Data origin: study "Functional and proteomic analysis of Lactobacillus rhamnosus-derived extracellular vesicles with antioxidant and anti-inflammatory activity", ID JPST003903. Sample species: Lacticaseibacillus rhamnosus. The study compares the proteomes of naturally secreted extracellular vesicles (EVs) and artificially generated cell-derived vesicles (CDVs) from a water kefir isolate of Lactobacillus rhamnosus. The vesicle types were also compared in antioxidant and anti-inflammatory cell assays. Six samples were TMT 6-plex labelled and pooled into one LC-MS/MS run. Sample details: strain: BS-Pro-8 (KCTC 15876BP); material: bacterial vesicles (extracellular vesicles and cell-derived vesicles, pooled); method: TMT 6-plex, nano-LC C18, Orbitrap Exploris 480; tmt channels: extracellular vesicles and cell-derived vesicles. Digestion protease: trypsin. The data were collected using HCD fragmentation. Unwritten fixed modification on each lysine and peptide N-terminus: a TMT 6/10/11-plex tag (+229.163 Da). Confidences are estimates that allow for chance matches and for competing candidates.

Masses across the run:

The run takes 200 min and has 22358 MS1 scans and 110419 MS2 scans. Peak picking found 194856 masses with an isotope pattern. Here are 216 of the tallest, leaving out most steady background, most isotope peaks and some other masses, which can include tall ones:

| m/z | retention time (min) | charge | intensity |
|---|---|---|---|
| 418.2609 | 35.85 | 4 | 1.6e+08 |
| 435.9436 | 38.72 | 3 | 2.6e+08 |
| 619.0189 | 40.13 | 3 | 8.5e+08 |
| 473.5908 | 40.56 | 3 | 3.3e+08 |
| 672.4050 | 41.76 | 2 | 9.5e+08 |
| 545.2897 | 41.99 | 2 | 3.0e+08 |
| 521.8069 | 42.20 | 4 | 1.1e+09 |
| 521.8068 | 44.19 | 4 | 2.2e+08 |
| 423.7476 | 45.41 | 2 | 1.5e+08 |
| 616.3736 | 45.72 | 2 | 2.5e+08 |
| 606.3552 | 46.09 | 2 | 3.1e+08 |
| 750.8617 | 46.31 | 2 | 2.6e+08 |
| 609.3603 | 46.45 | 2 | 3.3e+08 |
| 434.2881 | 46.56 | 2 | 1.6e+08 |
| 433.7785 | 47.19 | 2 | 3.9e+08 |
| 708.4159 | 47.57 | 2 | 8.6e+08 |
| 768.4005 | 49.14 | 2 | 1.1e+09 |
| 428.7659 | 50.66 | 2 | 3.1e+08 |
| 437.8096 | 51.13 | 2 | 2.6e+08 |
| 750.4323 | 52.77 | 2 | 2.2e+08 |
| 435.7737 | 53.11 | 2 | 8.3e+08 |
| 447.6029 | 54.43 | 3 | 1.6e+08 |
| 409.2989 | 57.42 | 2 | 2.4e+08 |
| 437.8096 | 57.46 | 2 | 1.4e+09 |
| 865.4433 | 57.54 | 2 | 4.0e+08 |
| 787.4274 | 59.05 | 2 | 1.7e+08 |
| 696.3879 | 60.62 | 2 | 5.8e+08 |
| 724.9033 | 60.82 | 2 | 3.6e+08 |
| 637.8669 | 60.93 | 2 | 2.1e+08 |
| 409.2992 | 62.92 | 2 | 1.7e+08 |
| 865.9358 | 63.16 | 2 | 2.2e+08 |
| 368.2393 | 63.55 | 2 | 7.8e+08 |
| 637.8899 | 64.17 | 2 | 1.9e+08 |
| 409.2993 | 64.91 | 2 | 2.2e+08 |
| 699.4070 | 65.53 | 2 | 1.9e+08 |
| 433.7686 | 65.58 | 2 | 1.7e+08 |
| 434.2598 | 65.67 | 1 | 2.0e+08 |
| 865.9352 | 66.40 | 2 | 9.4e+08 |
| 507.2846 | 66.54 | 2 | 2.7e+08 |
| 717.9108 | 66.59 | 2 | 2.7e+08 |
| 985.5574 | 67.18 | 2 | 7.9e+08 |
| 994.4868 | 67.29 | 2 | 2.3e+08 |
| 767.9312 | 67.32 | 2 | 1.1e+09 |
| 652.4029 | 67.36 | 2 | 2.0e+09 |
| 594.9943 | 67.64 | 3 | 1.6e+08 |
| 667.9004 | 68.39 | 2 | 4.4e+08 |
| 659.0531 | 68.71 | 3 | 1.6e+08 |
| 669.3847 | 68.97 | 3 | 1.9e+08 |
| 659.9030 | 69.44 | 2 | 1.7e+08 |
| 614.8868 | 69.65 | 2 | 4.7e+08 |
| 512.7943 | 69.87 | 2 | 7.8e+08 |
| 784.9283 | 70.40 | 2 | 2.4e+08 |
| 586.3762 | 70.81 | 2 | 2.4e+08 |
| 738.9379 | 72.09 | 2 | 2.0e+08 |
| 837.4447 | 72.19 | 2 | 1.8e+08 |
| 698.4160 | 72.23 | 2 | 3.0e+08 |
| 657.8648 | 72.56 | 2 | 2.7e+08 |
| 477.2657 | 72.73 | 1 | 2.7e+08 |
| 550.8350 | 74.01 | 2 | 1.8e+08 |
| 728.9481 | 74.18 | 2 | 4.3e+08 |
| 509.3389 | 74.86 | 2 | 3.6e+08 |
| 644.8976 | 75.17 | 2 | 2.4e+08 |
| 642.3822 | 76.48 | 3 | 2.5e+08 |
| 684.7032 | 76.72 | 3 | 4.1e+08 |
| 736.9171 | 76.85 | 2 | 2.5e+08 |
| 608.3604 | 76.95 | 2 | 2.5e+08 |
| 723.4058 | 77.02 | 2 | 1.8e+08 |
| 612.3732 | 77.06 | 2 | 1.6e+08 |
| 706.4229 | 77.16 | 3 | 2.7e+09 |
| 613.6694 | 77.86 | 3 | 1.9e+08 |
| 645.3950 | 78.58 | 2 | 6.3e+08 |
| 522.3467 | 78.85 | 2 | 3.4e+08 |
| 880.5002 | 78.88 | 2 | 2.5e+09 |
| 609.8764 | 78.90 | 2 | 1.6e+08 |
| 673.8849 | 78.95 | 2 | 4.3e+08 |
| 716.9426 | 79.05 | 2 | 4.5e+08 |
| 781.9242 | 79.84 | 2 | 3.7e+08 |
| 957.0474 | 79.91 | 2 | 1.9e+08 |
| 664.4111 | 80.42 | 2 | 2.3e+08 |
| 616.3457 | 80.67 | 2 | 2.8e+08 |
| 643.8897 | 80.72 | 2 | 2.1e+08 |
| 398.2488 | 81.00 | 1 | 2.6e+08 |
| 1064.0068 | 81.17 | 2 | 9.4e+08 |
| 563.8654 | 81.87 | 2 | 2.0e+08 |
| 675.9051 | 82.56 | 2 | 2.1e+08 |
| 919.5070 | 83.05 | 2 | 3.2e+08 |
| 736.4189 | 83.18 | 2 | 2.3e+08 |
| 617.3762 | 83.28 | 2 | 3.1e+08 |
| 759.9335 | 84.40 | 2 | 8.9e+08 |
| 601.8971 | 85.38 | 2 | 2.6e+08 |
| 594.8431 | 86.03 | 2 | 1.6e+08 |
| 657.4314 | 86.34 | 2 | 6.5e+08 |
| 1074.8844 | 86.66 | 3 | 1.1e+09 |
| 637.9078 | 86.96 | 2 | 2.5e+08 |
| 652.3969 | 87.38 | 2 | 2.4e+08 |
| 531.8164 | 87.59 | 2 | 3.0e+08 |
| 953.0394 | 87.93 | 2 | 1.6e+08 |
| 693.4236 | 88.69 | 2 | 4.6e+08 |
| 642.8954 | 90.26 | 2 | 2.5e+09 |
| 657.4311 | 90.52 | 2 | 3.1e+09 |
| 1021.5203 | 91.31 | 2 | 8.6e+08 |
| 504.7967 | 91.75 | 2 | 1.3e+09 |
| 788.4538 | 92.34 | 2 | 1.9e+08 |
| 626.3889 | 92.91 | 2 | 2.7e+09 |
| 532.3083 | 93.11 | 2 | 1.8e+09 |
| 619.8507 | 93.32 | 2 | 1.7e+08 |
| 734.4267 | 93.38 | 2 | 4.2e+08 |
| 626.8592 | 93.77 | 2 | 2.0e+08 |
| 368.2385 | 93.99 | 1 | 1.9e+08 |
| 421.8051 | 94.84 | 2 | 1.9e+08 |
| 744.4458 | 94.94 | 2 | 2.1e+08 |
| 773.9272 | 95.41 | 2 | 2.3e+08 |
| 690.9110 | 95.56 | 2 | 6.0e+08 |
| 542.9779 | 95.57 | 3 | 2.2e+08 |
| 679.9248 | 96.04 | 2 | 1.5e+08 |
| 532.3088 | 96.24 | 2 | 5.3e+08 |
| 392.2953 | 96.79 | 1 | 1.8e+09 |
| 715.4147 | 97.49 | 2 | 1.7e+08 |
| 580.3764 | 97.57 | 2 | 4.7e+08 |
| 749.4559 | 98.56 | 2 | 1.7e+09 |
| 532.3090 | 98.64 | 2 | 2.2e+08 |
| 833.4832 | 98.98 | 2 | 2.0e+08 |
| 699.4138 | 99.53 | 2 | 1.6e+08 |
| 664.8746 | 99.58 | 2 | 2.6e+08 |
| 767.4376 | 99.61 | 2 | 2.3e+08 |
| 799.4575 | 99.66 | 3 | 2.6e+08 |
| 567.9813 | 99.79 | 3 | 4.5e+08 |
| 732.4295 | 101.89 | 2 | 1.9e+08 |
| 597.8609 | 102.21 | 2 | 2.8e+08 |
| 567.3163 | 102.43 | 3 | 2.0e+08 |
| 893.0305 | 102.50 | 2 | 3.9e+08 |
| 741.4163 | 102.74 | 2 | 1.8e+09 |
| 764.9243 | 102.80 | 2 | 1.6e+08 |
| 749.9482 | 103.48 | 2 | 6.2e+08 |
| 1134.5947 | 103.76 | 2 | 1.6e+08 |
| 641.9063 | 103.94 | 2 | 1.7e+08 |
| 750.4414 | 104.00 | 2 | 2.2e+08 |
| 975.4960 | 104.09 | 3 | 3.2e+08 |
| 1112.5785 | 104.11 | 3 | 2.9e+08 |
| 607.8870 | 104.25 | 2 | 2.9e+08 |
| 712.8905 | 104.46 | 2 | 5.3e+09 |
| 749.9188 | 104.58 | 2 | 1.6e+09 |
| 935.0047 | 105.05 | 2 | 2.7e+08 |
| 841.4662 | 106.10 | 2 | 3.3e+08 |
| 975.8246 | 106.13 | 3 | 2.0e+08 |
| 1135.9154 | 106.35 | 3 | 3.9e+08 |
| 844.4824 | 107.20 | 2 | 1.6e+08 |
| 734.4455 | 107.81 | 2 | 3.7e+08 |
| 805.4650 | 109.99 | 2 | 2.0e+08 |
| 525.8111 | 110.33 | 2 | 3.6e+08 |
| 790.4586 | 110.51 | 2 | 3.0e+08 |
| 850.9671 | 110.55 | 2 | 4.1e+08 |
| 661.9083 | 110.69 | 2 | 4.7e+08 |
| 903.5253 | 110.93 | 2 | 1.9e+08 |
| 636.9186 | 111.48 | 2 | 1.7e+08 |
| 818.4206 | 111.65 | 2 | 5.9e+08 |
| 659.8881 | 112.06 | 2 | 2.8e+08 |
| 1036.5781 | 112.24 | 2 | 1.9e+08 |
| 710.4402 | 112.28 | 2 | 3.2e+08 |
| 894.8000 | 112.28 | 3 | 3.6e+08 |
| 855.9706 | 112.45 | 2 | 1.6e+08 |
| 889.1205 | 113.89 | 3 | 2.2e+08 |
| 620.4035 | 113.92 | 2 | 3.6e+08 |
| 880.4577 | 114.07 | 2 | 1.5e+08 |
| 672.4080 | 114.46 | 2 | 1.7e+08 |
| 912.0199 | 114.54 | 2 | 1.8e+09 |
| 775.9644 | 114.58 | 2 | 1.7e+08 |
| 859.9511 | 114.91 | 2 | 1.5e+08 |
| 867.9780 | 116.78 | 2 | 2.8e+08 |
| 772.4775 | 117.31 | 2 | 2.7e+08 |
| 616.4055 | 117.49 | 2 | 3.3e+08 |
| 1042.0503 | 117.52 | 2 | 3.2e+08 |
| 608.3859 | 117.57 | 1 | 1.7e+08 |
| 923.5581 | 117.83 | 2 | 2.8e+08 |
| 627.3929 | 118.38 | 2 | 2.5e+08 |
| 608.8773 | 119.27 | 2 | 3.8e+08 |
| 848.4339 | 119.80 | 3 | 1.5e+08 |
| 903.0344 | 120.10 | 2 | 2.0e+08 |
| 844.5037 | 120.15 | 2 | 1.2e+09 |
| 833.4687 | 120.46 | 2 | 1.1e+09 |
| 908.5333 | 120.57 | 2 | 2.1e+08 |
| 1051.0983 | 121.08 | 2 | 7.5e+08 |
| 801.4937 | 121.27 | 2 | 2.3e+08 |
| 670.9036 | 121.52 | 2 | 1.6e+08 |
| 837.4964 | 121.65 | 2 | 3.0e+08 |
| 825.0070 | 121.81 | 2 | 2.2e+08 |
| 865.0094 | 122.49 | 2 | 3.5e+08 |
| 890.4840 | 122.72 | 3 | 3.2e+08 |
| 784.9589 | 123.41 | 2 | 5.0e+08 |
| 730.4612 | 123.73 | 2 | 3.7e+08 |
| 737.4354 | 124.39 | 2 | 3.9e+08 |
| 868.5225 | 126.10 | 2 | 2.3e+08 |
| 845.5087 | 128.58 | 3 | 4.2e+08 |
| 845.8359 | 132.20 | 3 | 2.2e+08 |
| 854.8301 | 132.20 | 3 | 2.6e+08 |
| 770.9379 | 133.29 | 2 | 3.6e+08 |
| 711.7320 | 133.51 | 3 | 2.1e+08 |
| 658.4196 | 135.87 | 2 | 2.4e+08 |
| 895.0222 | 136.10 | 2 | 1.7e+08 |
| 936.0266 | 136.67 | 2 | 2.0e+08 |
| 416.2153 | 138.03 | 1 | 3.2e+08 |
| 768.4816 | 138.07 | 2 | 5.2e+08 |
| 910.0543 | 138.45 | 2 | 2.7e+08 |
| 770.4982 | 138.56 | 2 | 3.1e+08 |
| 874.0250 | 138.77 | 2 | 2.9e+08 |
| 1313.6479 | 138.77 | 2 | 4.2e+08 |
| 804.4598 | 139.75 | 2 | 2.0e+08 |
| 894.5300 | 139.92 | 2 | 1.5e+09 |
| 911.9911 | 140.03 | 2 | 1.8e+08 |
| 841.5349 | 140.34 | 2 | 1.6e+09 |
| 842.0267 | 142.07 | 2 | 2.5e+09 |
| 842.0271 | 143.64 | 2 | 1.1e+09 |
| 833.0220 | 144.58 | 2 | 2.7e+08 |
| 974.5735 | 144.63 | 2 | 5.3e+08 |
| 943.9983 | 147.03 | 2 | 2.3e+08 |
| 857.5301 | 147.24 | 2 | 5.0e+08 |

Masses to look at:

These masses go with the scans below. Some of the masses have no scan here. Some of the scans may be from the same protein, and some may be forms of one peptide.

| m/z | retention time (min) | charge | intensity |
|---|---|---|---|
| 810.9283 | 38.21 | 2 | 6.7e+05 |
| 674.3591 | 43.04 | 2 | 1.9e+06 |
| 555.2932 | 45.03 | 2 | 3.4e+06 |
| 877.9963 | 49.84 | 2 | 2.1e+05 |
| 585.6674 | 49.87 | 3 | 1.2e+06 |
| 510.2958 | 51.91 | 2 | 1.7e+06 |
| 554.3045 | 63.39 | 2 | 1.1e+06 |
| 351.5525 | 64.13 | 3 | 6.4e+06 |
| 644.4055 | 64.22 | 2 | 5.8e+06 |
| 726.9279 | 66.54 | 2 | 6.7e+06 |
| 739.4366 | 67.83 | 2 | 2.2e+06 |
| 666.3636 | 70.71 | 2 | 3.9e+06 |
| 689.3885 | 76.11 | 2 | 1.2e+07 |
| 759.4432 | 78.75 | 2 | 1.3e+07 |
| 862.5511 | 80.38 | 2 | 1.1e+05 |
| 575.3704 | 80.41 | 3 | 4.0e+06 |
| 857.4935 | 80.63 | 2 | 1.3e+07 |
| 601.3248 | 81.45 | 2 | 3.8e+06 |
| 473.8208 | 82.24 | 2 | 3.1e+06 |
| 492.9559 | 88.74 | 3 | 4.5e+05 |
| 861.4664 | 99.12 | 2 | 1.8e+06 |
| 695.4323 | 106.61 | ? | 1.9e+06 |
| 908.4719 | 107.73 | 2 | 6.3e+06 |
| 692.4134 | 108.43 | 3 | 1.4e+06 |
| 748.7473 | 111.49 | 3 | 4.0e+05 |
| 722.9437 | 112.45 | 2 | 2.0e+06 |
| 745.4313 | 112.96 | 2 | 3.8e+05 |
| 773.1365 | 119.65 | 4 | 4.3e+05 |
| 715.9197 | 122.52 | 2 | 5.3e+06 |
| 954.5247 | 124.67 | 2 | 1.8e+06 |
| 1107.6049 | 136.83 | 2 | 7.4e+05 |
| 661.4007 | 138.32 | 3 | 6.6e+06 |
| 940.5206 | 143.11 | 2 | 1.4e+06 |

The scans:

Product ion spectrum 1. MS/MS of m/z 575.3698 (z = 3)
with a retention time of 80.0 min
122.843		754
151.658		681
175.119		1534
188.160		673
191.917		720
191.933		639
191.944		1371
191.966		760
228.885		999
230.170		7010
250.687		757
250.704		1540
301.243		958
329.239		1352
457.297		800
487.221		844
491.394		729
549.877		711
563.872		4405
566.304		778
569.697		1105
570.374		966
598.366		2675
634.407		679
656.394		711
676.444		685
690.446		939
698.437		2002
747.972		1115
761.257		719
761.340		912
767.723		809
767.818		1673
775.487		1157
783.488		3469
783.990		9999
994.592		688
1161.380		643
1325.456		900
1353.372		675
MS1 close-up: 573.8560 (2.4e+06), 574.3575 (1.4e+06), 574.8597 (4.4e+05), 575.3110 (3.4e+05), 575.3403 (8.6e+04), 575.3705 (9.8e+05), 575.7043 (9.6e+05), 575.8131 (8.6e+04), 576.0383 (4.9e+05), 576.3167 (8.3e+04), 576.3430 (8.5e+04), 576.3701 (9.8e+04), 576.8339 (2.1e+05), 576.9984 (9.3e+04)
Fragment matches:
175.12 y1 +R
598.37 y6
570.37 y9^2 +ALK
634.41 y10^2 +Q
698.44 y11^2 +Q
329.24 b1 +V
457.30 b2 +Q
656.39 b4 +QA
563.87 b6^2 +LK
690.45 b9^2 +PGV
301.24 a1
569.70 parent-NH3^3
230.17 intact tag
Peptide candidates:
1. VQQALKPGVLGR: 99%
Protein: Peptidase M24 family protein (BWR10_07970, A0AAX0K124)

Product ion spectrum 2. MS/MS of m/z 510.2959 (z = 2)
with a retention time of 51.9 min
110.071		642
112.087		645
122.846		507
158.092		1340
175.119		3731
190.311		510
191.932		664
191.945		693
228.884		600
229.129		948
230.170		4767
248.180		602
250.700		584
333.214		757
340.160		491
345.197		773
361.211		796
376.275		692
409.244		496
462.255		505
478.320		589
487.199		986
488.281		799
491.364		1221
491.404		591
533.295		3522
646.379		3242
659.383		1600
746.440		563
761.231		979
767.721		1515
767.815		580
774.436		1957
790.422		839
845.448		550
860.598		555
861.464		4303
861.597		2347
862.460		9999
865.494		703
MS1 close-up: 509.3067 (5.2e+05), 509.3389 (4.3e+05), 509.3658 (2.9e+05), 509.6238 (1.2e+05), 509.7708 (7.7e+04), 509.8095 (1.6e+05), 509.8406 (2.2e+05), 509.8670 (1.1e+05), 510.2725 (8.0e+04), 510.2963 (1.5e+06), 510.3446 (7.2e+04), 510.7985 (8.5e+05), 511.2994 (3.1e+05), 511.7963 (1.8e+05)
Fragment matches:
175.12 y1 +R
659.38 y6
361.21 b1 +M
462.26 b2 +T
533.30 b3 +A
646.38 b4 +L
774.44 b5 +Q
158.09 y1-NH3
229.13 y2-NH3
333.21 a1
746.44 a5
112.09 imm(R-NH3)
230.17 intact tag
Peptide candidates:
1. MTALQAR: 99%
Protein: Peptidase M24 family protein (BWR10_07970, A0AAX0K124)

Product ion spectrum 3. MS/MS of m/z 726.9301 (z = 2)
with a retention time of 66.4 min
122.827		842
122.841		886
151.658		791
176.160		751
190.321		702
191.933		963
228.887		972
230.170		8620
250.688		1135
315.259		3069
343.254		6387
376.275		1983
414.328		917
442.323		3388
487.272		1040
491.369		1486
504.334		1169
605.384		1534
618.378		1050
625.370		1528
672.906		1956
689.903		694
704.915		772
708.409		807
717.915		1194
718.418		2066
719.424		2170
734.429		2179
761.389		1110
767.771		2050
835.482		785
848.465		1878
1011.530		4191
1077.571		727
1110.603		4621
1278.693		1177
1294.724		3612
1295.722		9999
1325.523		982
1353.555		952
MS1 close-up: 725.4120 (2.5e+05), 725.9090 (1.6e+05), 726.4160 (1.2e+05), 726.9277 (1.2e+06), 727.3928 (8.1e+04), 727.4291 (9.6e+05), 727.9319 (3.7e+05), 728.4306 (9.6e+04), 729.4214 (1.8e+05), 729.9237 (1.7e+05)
Fragment matches:
376.28 y1 +K
504.33 y2 +Q
618.38 y3 +N
719.42 y4 +T
848.47 y5 +E
1011.53 y6 +Y
1110.60 y7 +V
343.25 b1 +I
442.32 b2 +V
605.38 b3 +Y
734.43 b4 +E
835.48 b5 +T
1077.57 b7 +NQ
315.26 a1
414.33 a2
717.92 parent-H2O^2
718.42 parent-NH3^2
230.17 intact tag
Peptide candidates:
1. IVYETNQK: 99%
Protein: Peptidase M24 family protein (BWR10_07970, A0AAX0K124)

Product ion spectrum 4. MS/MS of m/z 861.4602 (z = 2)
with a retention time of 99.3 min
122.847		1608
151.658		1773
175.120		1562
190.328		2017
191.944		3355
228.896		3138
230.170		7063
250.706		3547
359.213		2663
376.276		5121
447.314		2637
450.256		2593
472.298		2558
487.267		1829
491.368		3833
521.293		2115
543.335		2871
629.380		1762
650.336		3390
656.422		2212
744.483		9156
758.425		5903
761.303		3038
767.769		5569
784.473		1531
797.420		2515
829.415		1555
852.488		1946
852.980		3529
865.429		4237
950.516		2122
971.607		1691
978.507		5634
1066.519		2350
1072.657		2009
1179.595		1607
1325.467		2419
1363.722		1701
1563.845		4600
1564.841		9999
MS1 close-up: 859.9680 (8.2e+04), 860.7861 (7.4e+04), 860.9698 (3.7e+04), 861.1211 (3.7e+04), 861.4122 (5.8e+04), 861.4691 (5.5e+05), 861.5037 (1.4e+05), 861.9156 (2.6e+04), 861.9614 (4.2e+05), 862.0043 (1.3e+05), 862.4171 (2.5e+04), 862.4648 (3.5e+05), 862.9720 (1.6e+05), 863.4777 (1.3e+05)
Fragment matches:
175.12 y1 +R
1066.52 y8
1179.60 y9 +I
1363.72 y11 +LA
359.21 b1 +E
472.30 b2 +L
543.34 b3 +A
656.42 b4 +I
784.47 b5 +Q
230.17 intact tag
Peptide candidates:
1. ELAIQTQEELYR: 90%
Protein: DEAD-box ATP-dependent RNA helicase CshA (cshA, A0A0D6U556)
Probable second peptide in the scan: GYAETNLPSIAK/2 at m/z 861.50, with y1 376.28, y2 447.31, b2 450.26, b3 521.29, b4 650.34, y5 744.48, b6 865.43, y7 971.61, b7 978.51, y8 1072.66

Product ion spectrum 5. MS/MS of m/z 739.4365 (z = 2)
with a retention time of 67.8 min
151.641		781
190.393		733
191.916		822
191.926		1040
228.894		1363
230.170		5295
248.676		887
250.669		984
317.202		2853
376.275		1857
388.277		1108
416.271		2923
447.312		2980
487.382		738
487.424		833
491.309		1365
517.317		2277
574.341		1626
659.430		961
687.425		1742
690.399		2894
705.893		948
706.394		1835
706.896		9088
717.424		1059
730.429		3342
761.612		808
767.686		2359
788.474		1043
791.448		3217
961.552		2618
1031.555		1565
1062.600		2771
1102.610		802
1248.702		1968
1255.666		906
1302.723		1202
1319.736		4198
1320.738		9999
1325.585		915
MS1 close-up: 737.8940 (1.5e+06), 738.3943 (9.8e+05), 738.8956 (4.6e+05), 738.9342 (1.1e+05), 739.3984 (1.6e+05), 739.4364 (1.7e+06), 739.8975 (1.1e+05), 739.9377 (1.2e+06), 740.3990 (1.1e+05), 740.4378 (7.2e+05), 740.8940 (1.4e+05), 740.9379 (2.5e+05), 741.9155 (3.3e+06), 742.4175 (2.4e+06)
Fragment matches:
376.28 y1 +K
447.31 y2 +A
690.40 y5 +GGE
791.45 y6 +T
961.55 y8 +GL
1062.60 y9 +T
317.20 b1 +S
416.27 b2 +V
517.32 b3 +T
574.34 b4 +G
687.43 b5 +L
788.47 b6 +T
1031.56 b9 +GGE
388.28 a2
659.43 a5
730.43 parent-H2O^2
230.17 intact tag
Peptide candidates:
1. SVTGLTGGEAK: 99%
Protein: L-serine dehydratase (sdaAA, A0AAP8LX11)

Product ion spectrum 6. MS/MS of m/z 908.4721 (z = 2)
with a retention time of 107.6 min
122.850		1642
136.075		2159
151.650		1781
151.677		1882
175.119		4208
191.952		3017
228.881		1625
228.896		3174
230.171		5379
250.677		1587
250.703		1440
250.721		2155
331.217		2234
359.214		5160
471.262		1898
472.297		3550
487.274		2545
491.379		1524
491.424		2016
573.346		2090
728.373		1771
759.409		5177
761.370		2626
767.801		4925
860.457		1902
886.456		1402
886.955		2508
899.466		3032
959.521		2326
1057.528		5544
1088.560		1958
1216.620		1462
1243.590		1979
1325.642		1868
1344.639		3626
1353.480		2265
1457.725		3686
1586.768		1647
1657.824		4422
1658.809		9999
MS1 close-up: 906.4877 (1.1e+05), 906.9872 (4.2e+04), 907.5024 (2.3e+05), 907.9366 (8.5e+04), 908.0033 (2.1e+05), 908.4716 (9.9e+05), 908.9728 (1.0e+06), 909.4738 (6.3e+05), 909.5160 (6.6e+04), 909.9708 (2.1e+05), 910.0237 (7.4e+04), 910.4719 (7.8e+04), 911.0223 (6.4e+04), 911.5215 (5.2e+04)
Fragment matches:
175.12 y1 +R
728.37 y5
1057.53 y8 +TVE
1243.59 y10 +AD
1344.64 y11 +T
1457.73 y12 +L
359.21 b1 +E
472.30 b2 +L
573.35 b3 +T
759.41 b5 +AD
860.46 b6 +T
959.52 b7 +V
1088.56 b8 +E
1216.62 b9 +Q
331.22 a1
899.47 parent-H2O^2
136.08 imm(Y)
230.17 intact tag
Peptide candidates:
1. ELTADTVEQYYVR: 99%
Protein: DEAD-box ATP-dependent RNA helicase CshA (cshA, A0A0D6U556)

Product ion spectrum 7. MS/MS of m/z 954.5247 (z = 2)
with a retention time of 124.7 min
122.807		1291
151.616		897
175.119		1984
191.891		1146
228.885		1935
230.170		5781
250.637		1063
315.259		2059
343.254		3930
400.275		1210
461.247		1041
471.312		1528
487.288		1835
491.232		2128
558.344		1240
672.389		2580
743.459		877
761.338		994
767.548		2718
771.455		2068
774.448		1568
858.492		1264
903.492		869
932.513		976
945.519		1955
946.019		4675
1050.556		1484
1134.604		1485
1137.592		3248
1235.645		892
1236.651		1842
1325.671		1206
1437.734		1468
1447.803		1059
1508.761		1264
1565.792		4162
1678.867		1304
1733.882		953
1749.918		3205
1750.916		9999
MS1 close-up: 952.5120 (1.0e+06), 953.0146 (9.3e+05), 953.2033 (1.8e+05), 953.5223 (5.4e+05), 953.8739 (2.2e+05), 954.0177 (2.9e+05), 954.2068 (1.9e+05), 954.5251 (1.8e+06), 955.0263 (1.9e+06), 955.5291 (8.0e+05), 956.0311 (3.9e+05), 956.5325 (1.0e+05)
Fragment matches:
175.12 y1 +R
461.25 y5
774.45 y8 +TIV
903.49 y9 +E
1050.56 y10 +F
1137.59 y11 +S
1236.65 y12 +V
1437.73 y14 +SN
1508.76 y15 +A
1565.79 y16 +G
343.25 b1 +L
400.28 b2 +G
471.31 b3 +A
558.34 b4 +S
672.39 b5 +N
771.46 b6 +V
858.49 b7 +S
1134.60 b9 +FE
1235.65 b10 +T
1447.80 b12 +IV
315.26 a1
743.46 a6
945.52 parent-H2O^2
946.02 parent-NH3^2
230.17 intact tag
Peptide candidates:
1. LGASNVSFETIVASGAR: 99%
Protein: Peptidase M24 family protein (BWR10_07970, A0AAX0K124)

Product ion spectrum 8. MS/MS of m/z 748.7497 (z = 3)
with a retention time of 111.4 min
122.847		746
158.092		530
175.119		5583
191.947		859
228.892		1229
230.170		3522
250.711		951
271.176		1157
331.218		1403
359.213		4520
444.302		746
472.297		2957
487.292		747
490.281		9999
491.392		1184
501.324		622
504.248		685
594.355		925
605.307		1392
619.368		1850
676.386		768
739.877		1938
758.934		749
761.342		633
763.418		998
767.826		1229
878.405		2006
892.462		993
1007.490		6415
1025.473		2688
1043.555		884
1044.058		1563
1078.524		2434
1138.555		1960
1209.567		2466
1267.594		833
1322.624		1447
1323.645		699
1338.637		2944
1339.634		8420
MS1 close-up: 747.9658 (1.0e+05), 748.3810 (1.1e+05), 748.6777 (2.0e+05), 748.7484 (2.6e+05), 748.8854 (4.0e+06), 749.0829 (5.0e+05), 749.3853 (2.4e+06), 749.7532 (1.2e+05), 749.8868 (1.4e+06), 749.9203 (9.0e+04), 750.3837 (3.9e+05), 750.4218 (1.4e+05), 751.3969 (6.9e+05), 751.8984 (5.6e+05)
Fragment matches:
175.12 y1 +R
501.32 b5^2
594.36 b7^2 +AD
758.93 b10^2 +TVE
158.09 y1-NH3
230.17 intact tag
Peptide candidates:
1. AKELTADTVEQYYVR: 90%
Protein: DEAD-box ATP-dependent RNA helicase CshA (cshA, A0A0D6U556)
Probable second peptide in the scan: ELFGSEDAMIR/2 at m/z 748.89, with b2 472.30, y4 490.28, y5 605.31, b3 619.37, b4 676.39, b5 763.42, y8 878.41, b6 892.46, b7 1007.49, y9 1025.47, b8 1078.52, y10 1138.56, b9 1209.57

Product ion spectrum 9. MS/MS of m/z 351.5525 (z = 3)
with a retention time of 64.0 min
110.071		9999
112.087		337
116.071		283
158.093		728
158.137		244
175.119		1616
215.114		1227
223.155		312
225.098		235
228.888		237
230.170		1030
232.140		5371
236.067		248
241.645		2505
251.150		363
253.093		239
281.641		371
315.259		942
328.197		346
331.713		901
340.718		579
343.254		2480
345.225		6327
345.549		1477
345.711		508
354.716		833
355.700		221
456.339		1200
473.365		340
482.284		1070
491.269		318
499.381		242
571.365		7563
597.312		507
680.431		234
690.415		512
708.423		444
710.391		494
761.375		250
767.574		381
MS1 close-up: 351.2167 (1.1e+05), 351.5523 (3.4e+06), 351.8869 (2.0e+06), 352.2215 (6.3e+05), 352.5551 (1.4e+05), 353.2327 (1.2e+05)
Fragment matches:
175.12 y1 +R
232.14 y2 +G
345.23 y3 +I
482.28 y4 +H
241.65 y4^2
597.31 y5 +D
710.39 y6 +L
355.70 y6^2
343.25 b1 +I
456.34 b2 +L
571.37 b3 +D
708.42 b4 +H
354.72 b4^2
158.09 y1-NH3
215.11 y2-NH3
328.20 y3-NH3
690.42 b4-H2O
345.71 b4-H2O^2
315.26 a1
680.43 a4
345.55 parent-H2O^3
223.16 internal HI-CO
225.10 internal DH-CO
251.15 internal HI
253.09 internal DH
110.07 imm(H)
112.09 imm(R-NH3)
230.17 intact tag
Peptide candidates:
1. ILDHIGR: 99%
Protein: DEAD-box ATP-dependent RNA helicase CshA (cshA, A0A0D6U556)

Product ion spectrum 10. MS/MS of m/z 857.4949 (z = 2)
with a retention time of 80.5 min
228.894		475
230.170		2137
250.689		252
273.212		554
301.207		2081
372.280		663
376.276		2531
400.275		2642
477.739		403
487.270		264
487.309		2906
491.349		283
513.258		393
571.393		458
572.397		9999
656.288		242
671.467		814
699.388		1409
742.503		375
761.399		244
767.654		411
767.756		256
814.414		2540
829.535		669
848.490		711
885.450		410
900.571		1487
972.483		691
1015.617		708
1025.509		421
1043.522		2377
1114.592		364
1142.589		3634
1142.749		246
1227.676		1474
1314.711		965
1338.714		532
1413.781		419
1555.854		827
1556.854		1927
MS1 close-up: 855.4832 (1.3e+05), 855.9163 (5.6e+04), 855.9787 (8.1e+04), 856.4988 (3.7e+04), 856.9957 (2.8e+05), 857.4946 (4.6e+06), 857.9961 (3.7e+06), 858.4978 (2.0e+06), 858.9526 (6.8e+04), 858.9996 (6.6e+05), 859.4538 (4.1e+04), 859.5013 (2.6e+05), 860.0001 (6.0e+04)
Fragment matches:
376.28 y1 +K
572.40 y3 +PV
671.47 y4 +V
742.50 y5 +A
829.54 y6 +S
900.57 y7 +A
1227.68 y10 +PDD
1314.71 y11 +S
1413.78 y12 +V
301.21 b1 +A
400.28 b2 +V
487.31 b3 +S
699.39 b5 +PD
814.41 b6 +D
885.45 b7 +A
972.48 b8 +S
1043.52 b9 +A
1142.59 b10 +V
1338.71 b12 +PV
1025.51 b9-H2O
273.21 a1
372.28 a2
1114.59 a10
848.49 parent-H2O^2
230.17 intact tag
Peptide candidates:
1. AVSPDDASAVPVK: 99%
Protein: DEAD-box ATP-dependent RNA helicase CshA (cshA, A0A0D6U556)

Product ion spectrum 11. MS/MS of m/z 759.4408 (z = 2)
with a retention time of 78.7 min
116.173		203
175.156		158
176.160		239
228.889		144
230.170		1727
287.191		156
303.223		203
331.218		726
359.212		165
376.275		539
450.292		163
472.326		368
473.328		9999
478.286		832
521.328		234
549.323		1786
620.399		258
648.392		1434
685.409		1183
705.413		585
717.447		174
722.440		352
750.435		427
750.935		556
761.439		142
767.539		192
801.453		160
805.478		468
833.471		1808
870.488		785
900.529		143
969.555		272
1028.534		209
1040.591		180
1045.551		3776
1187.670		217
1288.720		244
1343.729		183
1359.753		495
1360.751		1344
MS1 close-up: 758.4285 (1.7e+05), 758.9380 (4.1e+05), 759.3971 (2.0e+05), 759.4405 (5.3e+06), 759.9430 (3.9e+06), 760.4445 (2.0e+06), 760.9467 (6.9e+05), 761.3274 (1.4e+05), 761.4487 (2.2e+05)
Fragment matches:
376.28 y1 +K
473.33 y2 +P
685.41 y4 +PD
870.49 y6 +GQ
969.56 y7 +V
1040.59 y8 +A
1187.67 y9 +F
331.22 b1 +T
478.29 b2 +F
549.32 b3 +A
648.39 b4 +V
705.41 b5 +G
833.47 b6 +Q
1045.55 b8 +PD
1028.53 b8-NH3
303.22 a1
450.29 a2
521.33 a3
620.40 a4
805.48 a6
750.44 parent-H2O^2
230.17 intact tag
750.94 parent-H2O^2 M+1
Peptide candidates:
1. TFAVGQPDPK: 99%
Protein: Peptidase M24 family protein (BWR10_07970, A0AAX0K124)

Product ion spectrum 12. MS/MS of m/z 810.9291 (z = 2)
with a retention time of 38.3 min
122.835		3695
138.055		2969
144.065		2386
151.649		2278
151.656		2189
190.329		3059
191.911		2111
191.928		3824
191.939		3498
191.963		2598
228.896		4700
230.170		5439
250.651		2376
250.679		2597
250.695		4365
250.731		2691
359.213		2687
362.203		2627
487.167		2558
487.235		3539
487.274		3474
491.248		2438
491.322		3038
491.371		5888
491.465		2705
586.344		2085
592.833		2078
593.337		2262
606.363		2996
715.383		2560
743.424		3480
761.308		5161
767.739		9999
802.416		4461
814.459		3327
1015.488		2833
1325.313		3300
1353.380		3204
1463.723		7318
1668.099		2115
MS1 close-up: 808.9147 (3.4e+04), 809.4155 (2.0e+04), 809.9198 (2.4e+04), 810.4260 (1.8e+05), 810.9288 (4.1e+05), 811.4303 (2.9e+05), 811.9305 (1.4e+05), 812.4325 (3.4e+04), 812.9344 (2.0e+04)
Fragment matches:
606.36 y3 +TEK
359.21 b1 +E
487.27 b2 +Q
586.34 b3 +V
715.38 b4 +E
1015.49 b7 +AND
802.42 parent-NH3^2
230.17 intact tag
Peptide candidates:
1. EQVEANDTEK: 99%
Protein: DEAD-box ATP-dependent RNA helicase CshA (cshA, A0A0D6U556)

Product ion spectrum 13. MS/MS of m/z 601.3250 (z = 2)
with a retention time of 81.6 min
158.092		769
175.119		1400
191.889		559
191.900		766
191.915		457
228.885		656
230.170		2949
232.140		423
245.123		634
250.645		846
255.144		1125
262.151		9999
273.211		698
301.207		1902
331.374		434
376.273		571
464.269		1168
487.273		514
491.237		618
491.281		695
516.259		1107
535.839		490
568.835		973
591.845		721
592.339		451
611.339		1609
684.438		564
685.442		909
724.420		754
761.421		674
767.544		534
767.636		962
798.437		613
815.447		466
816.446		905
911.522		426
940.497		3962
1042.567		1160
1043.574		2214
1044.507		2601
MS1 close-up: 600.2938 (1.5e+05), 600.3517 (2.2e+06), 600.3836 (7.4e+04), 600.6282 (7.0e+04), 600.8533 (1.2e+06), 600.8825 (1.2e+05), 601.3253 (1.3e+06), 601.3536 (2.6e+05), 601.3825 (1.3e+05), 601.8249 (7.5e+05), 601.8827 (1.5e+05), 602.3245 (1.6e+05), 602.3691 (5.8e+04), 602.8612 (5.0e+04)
Fragment matches:
175.12 y1 +R
262.15 y2 +S
301.21 b1 +A
464.27 b2 +Y
611.34 b3 +F
724.42 b4 +I
940.50 b6 +TD
158.09 y1-NH3
245.12 y2-NH3
273.21 a1
230.17 intact tag
Peptide candidates:
1. AYFITDSR: 85%
2. another sequence or form: 15%
Protein: Peptidase M24 family protein (BWR10_07970, A0AAX0K124)

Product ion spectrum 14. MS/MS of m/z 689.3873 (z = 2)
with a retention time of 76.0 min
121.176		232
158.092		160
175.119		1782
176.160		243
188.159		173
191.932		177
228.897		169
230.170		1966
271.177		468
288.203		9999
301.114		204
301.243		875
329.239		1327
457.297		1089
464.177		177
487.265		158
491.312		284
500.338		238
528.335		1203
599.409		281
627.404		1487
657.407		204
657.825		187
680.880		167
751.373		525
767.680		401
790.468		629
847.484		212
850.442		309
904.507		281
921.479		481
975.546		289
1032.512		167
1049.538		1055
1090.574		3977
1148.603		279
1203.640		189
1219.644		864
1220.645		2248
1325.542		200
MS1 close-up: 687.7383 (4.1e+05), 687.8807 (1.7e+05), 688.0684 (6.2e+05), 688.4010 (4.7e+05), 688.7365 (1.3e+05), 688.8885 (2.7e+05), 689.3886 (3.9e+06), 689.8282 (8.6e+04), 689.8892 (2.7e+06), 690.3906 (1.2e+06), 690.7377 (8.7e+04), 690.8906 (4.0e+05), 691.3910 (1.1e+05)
Fragment matches:
175.12 y1 +R
288.20 y2 +I
751.37 y7
850.44 y8 +V
921.48 y9 +A
1049.54 y10 +Q
329.24 b1 +V
457.30 b2 +Q
528.34 b3 +A
627.40 b4 +V
790.47 b5 +Y
847.48 b6 +G
904.51 b7 +G
975.55 b8 +A
1090.57 b9 +D
158.09 y1-NH3
271.18 y2-NH3
1032.51 y10-NH3
301.24 a1
500.34 a3
599.41 a4
680.88 parent-NH3^2
301.11 internal GGAD
230.17 intact tag
Peptide candidates:
1. VQAVYGGADIR: 99%
Protein: DEAD-box ATP-dependent RNA helicase CshA (cshA, A0A0D6U556)

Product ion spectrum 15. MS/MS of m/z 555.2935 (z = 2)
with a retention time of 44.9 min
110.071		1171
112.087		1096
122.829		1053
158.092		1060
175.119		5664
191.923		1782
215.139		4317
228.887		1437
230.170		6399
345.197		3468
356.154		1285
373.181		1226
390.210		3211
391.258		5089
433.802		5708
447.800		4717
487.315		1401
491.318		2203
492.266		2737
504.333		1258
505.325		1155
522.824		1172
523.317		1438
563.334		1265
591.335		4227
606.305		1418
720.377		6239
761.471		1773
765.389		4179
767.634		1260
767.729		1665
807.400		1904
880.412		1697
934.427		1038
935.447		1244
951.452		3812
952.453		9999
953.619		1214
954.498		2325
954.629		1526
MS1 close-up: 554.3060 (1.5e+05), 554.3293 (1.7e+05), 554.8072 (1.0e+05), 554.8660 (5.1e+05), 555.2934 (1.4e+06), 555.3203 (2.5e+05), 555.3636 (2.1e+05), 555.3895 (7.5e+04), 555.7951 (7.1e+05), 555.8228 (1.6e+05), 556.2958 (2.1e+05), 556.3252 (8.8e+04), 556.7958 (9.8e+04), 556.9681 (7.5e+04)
Fragment matches:
175.12 y1 +R
390.21 y3 +SQ
765.39 y6 +FVE
345.20 b1 +D
492.27 b2 +F
591.34 b3 +V
720.38 b4 +E
158.09 y1-NH3
373.18 y3-NH3
563.33 a3
112.09 imm(R-NH3)
230.17 intact tag
Peptide candidates:
1. DFVESQR: 99%
Protein: Peptidase M24 family protein (BWR10_07970, A0AAX0K124)

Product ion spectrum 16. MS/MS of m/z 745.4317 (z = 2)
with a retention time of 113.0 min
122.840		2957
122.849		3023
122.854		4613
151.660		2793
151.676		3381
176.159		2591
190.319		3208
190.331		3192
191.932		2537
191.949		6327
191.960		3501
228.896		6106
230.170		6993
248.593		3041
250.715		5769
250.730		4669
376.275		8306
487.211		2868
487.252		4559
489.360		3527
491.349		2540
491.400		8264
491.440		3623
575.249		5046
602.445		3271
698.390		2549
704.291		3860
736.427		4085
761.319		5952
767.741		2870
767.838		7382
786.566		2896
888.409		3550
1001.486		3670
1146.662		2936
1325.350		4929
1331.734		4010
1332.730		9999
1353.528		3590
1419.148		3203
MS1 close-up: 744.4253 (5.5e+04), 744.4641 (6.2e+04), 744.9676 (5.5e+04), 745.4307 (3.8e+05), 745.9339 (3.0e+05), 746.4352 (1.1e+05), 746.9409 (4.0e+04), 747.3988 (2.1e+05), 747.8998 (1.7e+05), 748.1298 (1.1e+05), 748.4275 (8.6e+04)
Fragment matches:
376.28 y1 +K
489.36 y2 +I
602.45 y3 +L
786.57 y5 +LA
575.25 b3 +DDD
704.29 b4 +E
888.41 b6 +LA
1001.49 b7 +L
736.43 parent-H2O^2
230.17 intact tag
Peptide candidates:
1. DDDELALIK: 99%
Protein: Peptidase M24 family protein (BWR10_07970, A0AAX0K124)

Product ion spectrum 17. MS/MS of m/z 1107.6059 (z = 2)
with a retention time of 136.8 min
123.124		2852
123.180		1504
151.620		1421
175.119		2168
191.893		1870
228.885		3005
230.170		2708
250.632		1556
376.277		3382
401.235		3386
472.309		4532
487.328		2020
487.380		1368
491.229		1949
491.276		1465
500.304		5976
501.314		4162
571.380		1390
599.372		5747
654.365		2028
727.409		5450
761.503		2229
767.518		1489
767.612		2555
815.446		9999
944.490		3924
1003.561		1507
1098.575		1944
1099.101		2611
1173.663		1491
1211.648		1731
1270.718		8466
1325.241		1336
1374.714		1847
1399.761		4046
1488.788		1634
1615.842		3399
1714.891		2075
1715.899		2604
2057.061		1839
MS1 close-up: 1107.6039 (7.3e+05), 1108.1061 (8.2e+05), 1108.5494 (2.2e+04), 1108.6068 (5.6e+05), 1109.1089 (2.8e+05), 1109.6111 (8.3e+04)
Fragment matches:
175.12 y1 +R
501.31 y5
727.41 y7 +PE
1003.56 y9 +YI
1173.66 y11 +GI
1270.72 y12 +P
1399.76 y13 +E
1615.84 y15 +TD
1714.89 y16 +V
401.24 b2 +GN
500.30 b3 +V
599.37 b4 +V
815.45 b6 +TD
944.49 b7 +E
1211.65 b10 +PGI
1374.71 b11 +Y
472.31 a3
571.38 a4
230.17 intact tag
1715.90 y16 M+1
Peptide candidates:
1. GNVVTDEPGIYIPELGGVR: 99%
Protein: Peptidase M24 family protein (BWR10_07970, A0AAX0K124)

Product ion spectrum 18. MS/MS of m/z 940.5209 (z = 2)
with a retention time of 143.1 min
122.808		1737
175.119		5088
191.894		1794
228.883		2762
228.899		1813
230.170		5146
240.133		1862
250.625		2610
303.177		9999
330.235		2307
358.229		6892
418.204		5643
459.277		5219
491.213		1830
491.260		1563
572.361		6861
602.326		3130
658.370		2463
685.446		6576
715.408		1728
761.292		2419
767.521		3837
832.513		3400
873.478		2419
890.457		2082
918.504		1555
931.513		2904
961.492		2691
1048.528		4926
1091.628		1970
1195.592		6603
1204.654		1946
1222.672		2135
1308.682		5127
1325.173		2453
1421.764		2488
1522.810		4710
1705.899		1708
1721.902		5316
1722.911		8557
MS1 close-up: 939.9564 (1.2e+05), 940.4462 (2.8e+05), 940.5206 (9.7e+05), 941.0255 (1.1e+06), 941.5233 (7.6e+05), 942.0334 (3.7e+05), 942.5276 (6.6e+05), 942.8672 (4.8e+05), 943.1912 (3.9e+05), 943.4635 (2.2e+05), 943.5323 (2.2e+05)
Fragment matches:
175.12 y1 +R
658.37 y6
890.46 y8 +TM
961.49 y9 +A
1048.53 y10 +S
1195.59 y11 +F
1308.68 y12 +L
1421.76 y13 +L
1522.81 y14 +T
358.23 b1 +Q
459.28 b2 +T
572.36 b3 +L
685.45 b4 +L
832.51 b5 +F
1091.63 b8 +SAT
1222.67 b9 +M
1204.65 b9-H2O
330.24 a1
931.51 parent-H2O^2
240.13 internal PAA
230.17 intact tag
Peptide candidates:
1. QTLLFSATMPAAIMR: 99%
Protein: DEAD-box ATP-dependent RNA helicase CshA (cshA, A0A0D6U556)

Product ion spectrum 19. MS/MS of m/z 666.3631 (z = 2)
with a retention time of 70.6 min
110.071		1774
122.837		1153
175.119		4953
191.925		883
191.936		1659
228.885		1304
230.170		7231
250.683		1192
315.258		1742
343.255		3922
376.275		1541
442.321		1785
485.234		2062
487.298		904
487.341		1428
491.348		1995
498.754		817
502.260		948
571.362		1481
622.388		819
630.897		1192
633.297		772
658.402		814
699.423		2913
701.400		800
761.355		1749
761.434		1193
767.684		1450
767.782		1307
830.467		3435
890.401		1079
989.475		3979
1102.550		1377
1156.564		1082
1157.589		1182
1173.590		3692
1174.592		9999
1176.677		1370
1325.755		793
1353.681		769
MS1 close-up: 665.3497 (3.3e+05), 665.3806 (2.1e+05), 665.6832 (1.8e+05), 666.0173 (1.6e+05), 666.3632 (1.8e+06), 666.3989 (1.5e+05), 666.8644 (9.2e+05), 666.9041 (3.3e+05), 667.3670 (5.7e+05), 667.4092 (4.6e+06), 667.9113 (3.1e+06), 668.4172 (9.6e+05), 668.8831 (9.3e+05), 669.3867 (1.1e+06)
Fragment matches:
175.12 y1 +R
502.26 y4 +PTE
633.30 y5 +M
761.36 y6 +Q
890.40 y7 +E
989.48 y8 +V
343.26 b1 +I
442.32 b2 +V
571.36 b3 +E
699.42 b4 +Q
830.47 b5 +M
1157.59 b8 +PTE
485.23 y4-NH3
315.26 a1
230.17 intact tag
Peptide candidates:
1. IVEQMPTER: 99%
Protein: DEAD-box ATP-dependent RNA helicase CshA (cshA, A0A0D6U556)

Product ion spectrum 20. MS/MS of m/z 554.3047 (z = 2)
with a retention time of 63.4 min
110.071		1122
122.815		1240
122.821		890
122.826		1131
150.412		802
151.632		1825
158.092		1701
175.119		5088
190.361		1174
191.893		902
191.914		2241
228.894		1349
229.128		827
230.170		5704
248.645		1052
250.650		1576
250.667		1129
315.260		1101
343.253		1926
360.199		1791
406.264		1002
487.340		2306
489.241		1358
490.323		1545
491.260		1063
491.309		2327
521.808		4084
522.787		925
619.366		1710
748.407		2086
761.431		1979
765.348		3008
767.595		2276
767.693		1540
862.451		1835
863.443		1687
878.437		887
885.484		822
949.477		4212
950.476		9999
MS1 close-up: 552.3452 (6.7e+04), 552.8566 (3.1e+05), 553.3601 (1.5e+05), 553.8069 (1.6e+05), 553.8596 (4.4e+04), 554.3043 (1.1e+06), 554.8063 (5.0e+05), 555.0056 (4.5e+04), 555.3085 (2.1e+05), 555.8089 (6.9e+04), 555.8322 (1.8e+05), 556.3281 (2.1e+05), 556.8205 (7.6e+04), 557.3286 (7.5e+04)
Fragment matches:
175.12 y1 +R
360.20 y3 +NA
489.24 y4 +E
765.35 y6 +FE
343.25 b1 +I
490.32 b2 +F
619.37 b3 +E
748.41 b4 +E
862.45 b5 +N
158.09 y1-NH3
229.13 y2-NH3
315.26 a1
230.17 intact tag
Peptide candidates:
1. IFEENAR: 99%
Protein: Tyrosine-protein phosphatase (wzb, A8T618)

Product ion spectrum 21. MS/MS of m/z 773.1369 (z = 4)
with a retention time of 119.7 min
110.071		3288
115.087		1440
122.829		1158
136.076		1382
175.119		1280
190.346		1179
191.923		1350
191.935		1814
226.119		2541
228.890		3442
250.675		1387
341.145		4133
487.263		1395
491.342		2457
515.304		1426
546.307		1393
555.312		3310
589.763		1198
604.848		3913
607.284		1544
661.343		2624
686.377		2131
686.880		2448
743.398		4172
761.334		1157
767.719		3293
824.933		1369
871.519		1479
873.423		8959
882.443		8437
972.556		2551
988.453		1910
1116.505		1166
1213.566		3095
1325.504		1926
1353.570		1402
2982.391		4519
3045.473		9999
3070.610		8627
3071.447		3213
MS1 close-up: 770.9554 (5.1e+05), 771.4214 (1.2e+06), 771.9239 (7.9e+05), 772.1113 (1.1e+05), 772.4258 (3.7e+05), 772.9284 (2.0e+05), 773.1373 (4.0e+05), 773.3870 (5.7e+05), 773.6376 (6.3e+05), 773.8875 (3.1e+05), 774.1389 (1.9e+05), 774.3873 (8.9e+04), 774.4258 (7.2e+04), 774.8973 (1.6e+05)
Fragment matches:
175.12 y1 +R
661.34 y5
873.42 y7 +PD
988.45 y8 +D
1116.51 y9 +Q
1213.57 y10 +P
607.28 y10^2
515.30 b3 +GLD
871.52 b7
972.56 b8 +T
555.31 b9^2 +H
604.85 b10^2 +V
686.38 b11^2 +Y
743.40 b12^2 +N
824.93 b13^2 +Y
882.44 b14^2 +D
546.31 b9-H2O^2
226.12 internal PQ
341.15 internal PQD
110.07 imm(H)
136.08 imm(Y)
686.88 b11^2 M+1
Peptide candidates:
1. GLDISGVTHVYNYDIPQDPDSYVHR: 99%
Protein: DEAD-box ATP-dependent RNA helicase CshA (cshA, A0A0D6U556)

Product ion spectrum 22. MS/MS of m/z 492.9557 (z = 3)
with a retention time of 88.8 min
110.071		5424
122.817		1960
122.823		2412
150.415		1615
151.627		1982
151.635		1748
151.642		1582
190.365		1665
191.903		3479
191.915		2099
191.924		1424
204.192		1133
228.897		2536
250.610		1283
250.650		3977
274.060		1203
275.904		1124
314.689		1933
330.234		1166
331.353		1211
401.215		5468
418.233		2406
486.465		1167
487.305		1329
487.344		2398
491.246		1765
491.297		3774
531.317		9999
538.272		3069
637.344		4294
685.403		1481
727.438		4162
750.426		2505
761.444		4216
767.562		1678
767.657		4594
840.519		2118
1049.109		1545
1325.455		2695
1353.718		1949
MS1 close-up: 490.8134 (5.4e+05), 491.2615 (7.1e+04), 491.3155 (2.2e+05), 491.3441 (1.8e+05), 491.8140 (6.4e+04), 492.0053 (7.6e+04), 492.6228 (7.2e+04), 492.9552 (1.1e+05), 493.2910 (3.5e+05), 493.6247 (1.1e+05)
Fragment matches:
401.22 y3 +PER
538.27 y4 +H
637.34 y5 +V
750.43 y6 +I
418.23 b2 +GM
531.32 b3 +I
727.44 b5 +PV
840.52 b6 +I
110.07 imm(H)
Peptide candidates:
1. GMIPVIVHPER: 99%
Protein: Tyrosine-protein phosphatase (wzb, A8T618)

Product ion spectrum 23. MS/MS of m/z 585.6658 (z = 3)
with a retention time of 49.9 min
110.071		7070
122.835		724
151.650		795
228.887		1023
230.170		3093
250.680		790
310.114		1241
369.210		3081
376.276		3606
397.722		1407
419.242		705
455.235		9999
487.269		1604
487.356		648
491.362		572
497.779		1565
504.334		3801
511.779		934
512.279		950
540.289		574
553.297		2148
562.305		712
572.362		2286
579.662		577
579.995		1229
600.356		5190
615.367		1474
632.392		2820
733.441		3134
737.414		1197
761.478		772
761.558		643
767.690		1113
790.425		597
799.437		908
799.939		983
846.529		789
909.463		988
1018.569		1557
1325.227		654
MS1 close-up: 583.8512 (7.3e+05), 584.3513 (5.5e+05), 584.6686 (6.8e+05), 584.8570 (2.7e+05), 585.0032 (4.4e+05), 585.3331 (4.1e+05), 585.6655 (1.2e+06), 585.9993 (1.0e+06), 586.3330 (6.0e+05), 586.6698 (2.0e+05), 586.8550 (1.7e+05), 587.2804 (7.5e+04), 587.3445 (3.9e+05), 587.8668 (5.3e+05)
Fragment matches:
376.28 y1 +K
504.33 y2 +Q
632.39 y3 +Q
733.44 y4 +T
846.53 y5 +L
1018.57 y7 +GD
487.27 b3 +AEG
600.36 b4 +I
737.41 b5 +H
369.21 b5^2
397.72 b6^2 +G
909.46 b7 +D
455.24 b7^2
511.78 b8^2 +L
562.31 b9^2 +T
615.37 y3-NH3
553.30 b9-H2O^2
572.36 a4
579.66 parent-H2O^3
580.00 parent-NH3^3
310.11 internal HGD
110.07 imm(H)
230.17 intact tag
512.28 b8^2 M+1
Peptide candidates:
1. AEGIHGDLTQQK: 99%
Protein: DEAD-box ATP-dependent RNA helicase CshA (cshA, A0A0D6U556)

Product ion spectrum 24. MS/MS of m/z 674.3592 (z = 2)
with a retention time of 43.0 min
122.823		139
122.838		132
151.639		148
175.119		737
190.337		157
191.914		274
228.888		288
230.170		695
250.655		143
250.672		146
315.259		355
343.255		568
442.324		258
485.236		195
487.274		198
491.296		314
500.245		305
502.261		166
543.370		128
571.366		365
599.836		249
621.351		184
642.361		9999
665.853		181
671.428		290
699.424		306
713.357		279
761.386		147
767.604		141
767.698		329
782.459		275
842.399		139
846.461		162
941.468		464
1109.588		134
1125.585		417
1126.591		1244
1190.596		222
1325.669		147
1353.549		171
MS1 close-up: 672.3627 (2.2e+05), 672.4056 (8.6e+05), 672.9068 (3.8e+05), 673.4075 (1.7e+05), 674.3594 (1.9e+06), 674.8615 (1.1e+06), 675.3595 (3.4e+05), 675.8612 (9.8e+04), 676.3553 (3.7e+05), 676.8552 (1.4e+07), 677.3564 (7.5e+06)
Against scan 19, the neutral mass is about 15.99 Da heavier. The peaks in common include that scan's b1, b2, b3, b4, y1 and y4. Shifted by that mass: that scan's b5 to 846.46.
Fragment matches:
175.12 y1 +R
502.26 y4 +PTE
343.26 b1 +I
442.32 b2 +V
571.37 b3 +E
699.42 b4 +Q
846.46 b5 +M[Oxidation]
485.24 y4-NH3
713.36 y6-CH4SO
842.40 y7-CH4SO
941.47 y8-CH4SO
782.46 b5-CH4SO
315.26 a1
543.37 a3
671.43 a4
642.36 parent-CH4SO^2
665.85 parent-NH3^2
230.17 intact tag
Peptide candidates:
1. IVEQM[Oxidation]PTER: 99%
Protein: DEAD-box ATP-dependent RNA helicase CshA (cshA, A0A0D6U556)

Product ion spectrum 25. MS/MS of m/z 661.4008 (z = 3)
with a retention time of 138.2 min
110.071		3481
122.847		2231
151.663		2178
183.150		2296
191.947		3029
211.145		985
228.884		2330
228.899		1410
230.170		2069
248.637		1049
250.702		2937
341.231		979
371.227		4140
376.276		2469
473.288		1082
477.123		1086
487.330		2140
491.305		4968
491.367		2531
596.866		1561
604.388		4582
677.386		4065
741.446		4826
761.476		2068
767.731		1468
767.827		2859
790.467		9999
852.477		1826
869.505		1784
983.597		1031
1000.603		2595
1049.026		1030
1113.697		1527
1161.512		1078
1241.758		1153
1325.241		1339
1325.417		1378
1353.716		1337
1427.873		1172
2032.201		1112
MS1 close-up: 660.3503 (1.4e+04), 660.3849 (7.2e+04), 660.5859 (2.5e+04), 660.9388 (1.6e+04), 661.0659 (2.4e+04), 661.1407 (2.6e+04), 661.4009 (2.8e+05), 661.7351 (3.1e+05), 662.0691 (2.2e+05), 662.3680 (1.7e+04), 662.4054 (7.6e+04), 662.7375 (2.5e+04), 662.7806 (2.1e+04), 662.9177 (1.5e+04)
Fragment matches:
376.28 y1 +K
491.31 y2 +D
604.39 y3 +I
741.45 y4 +H
371.23 y4^2
869.51 y5 +Q
596.87 y8^2 +PIL
473.29 b3 +TAA
677.39 b5 +FG
790.47 b6 +L
1000.60 b8 +PI
1113.70 b9 +L
1241.76 b10 +Q
852.48 y5-NH3
183.15 internal LP-CO
211.15 internal LP
110.07 imm(H)
230.17 intact tag
Peptide candidates:
1. TAAFGLPILQHIDK: 99%
Protein: DEAD-box ATP-dependent RNA helicase CshA (cshA, A0A0D6U556)

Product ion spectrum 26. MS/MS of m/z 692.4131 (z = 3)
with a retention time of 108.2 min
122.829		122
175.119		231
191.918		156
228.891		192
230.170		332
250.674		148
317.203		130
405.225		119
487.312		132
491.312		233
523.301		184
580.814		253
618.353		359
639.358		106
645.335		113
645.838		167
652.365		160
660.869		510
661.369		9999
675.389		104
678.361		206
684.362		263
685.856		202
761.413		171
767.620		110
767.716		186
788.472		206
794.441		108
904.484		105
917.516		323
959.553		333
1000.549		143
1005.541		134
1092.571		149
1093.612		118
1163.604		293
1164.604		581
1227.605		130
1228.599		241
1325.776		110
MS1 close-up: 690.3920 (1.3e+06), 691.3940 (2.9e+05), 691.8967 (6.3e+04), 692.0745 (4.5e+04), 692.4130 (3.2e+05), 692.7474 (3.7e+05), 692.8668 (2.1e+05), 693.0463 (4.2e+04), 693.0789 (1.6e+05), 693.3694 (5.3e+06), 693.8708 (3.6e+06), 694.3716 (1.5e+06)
Fragment matches:
523.30 b5^2
580.81 b6^2 +D
645.34 b7^2 +E
230.17 intact tag
645.84 b7^2 M+1
Peptide candidates:
1. EVKDDDELALIK: 90%
Protein: Peptidase M24 family protein (BWR10_07970, A0AAX0K124)

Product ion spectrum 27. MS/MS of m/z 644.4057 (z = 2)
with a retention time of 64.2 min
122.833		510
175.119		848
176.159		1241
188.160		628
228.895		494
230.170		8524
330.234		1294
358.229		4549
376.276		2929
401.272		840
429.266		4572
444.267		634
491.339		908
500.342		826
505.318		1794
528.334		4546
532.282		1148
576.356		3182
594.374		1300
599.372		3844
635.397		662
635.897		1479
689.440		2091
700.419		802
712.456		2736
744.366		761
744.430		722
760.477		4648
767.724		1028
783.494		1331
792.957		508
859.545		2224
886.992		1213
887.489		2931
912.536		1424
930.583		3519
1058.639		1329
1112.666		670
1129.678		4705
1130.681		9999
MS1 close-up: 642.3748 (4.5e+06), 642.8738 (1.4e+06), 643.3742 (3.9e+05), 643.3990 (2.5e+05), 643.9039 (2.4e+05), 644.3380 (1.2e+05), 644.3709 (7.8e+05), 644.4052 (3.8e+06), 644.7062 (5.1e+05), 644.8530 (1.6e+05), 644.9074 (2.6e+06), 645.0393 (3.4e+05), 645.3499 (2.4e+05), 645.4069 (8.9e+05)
Fragment matches:
376.28 y1 +K
505.32 y2 +E
576.36 y3 +A
689.44 y4 +I
760.48 y5 +A
859.55 y6 +V
930.58 y7 +A
358.23 b1 +Q
429.27 b2 +A
528.33 b3 +V
599.37 b4 +A
712.46 b5 +I
783.49 b6 +A
912.54 b7 +E
330.23 a1
401.27 a2
500.34 a3
635.40 parent-H2O^2
635.90 parent-NH3^2
230.17 intact tag
Peptide candidates:
1. QAVAIAEK: 99%
Protein: Peptidase M24 family protein (BWR10_07970, A0AAX0K124)

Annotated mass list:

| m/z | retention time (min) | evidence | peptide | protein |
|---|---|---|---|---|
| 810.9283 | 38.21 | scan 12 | EQVEANDTEK | cshA |
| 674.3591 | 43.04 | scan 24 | IVEQM[Oxidation]PTER | cshA |
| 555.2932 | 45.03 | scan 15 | DFVESQR | Peptidase M24 family protein (A0AAX0K124) |
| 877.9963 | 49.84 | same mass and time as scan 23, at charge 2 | AEGIHGDLTQQK | cshA |
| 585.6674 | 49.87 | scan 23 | AEGIHGDLTQQK | cshA |
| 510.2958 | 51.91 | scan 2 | MTALQAR | Peptidase M24 family protein (A0AAX0K124) |
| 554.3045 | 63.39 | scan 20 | IFEENAR | wzb |
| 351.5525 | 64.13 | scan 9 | ILDHIGR | cshA |
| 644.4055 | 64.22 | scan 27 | QAVAIAEK | Peptidase M24 family protein (A0AAX0K124) |
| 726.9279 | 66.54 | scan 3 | IVYETNQK | Peptidase M24 family protein (A0AAX0K124) |
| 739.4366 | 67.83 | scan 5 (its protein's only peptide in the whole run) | SVTGLTGGEAK | sdaAA (rests on one peptide) |
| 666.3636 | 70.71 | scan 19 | IVEQMPTER | cshA |
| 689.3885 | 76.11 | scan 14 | VQAVYGGADIR | cshA |
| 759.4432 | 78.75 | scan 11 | TFAVGQPDPK | Peptidase M24 family protein (A0AAX0K124) |
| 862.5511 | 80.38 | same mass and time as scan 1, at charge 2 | VQQALKPGVLGR | Peptidase M24 family protein (A0AAX0K124) |
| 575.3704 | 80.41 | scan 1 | VQQALKPGVLGR | Peptidase M24 family protein (A0AAX0K124) |
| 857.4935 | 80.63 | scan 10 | AVSPDDASAVPVK | cshA |
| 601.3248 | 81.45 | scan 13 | AYFITDSR | Peptidase M24 family protein (A0AAX0K124) |
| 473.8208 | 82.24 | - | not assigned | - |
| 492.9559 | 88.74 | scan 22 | GMIPVIVHPER | wzb |
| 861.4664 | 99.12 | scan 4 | ELAIQTQEELYR | cshA |
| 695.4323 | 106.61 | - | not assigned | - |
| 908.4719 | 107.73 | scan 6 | ELTADTVEQYYVR | cshA |
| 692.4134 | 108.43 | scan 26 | EVKDDDELALIK | Peptidase M24 family protein (A0AAX0K124) |
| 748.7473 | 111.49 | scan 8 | AKELTADTVEQYYVR | cshA |
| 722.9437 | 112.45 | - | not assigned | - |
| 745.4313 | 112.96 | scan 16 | DDDELALIK | Peptidase M24 family protein (A0AAX0K124) |
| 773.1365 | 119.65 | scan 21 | GLDISGVTHVYNYDIPQDPDSYVHR | cshA |
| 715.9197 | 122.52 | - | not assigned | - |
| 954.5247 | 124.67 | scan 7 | LGASNVSFETIVASGAR | Peptidase M24 family protein (A0AAX0K124) |
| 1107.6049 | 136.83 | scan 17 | GNVVTDEPGIYIPELGGVR | Peptidase M24 family protein (A0AAX0K124) |
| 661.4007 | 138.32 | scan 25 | TAAFGLPILQHIDK | cshA |
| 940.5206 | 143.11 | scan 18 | QTLLFSATMPAAIMR | cshA |

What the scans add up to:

- Scans 1, 2, 3, 7, 11, 13, 15, 16, 17, 26 and 27: 11 peptides of Peptidase M24 family protein (BWR10_07970, A0AAX0K124). These scans cover residues 4-10, 47-54, 119-145, 174-190, 227-236, 243-262 and 311-329 of its 355 residues.
- Scans 4, 6, 8, 9, 10, 12, 14, 18, 19, 21, 23, 24 and 25: 12 peptides of DEAD-box ATP-dependent RNA helicase CshA (cshA, A0A0D6U556). These scans cover residues 52-65, 80-91, 100-110, 130-136, 167-190, 206-220, 266-277, 302-326, 387-396 and 420-432 of its 502 residues.
- Scans 20 and 22: 2 peptides of Tyrosine-protein phosphatase (wzb, A8T618). These scans cover residues 131-141 and 225-231 of its 255 residues.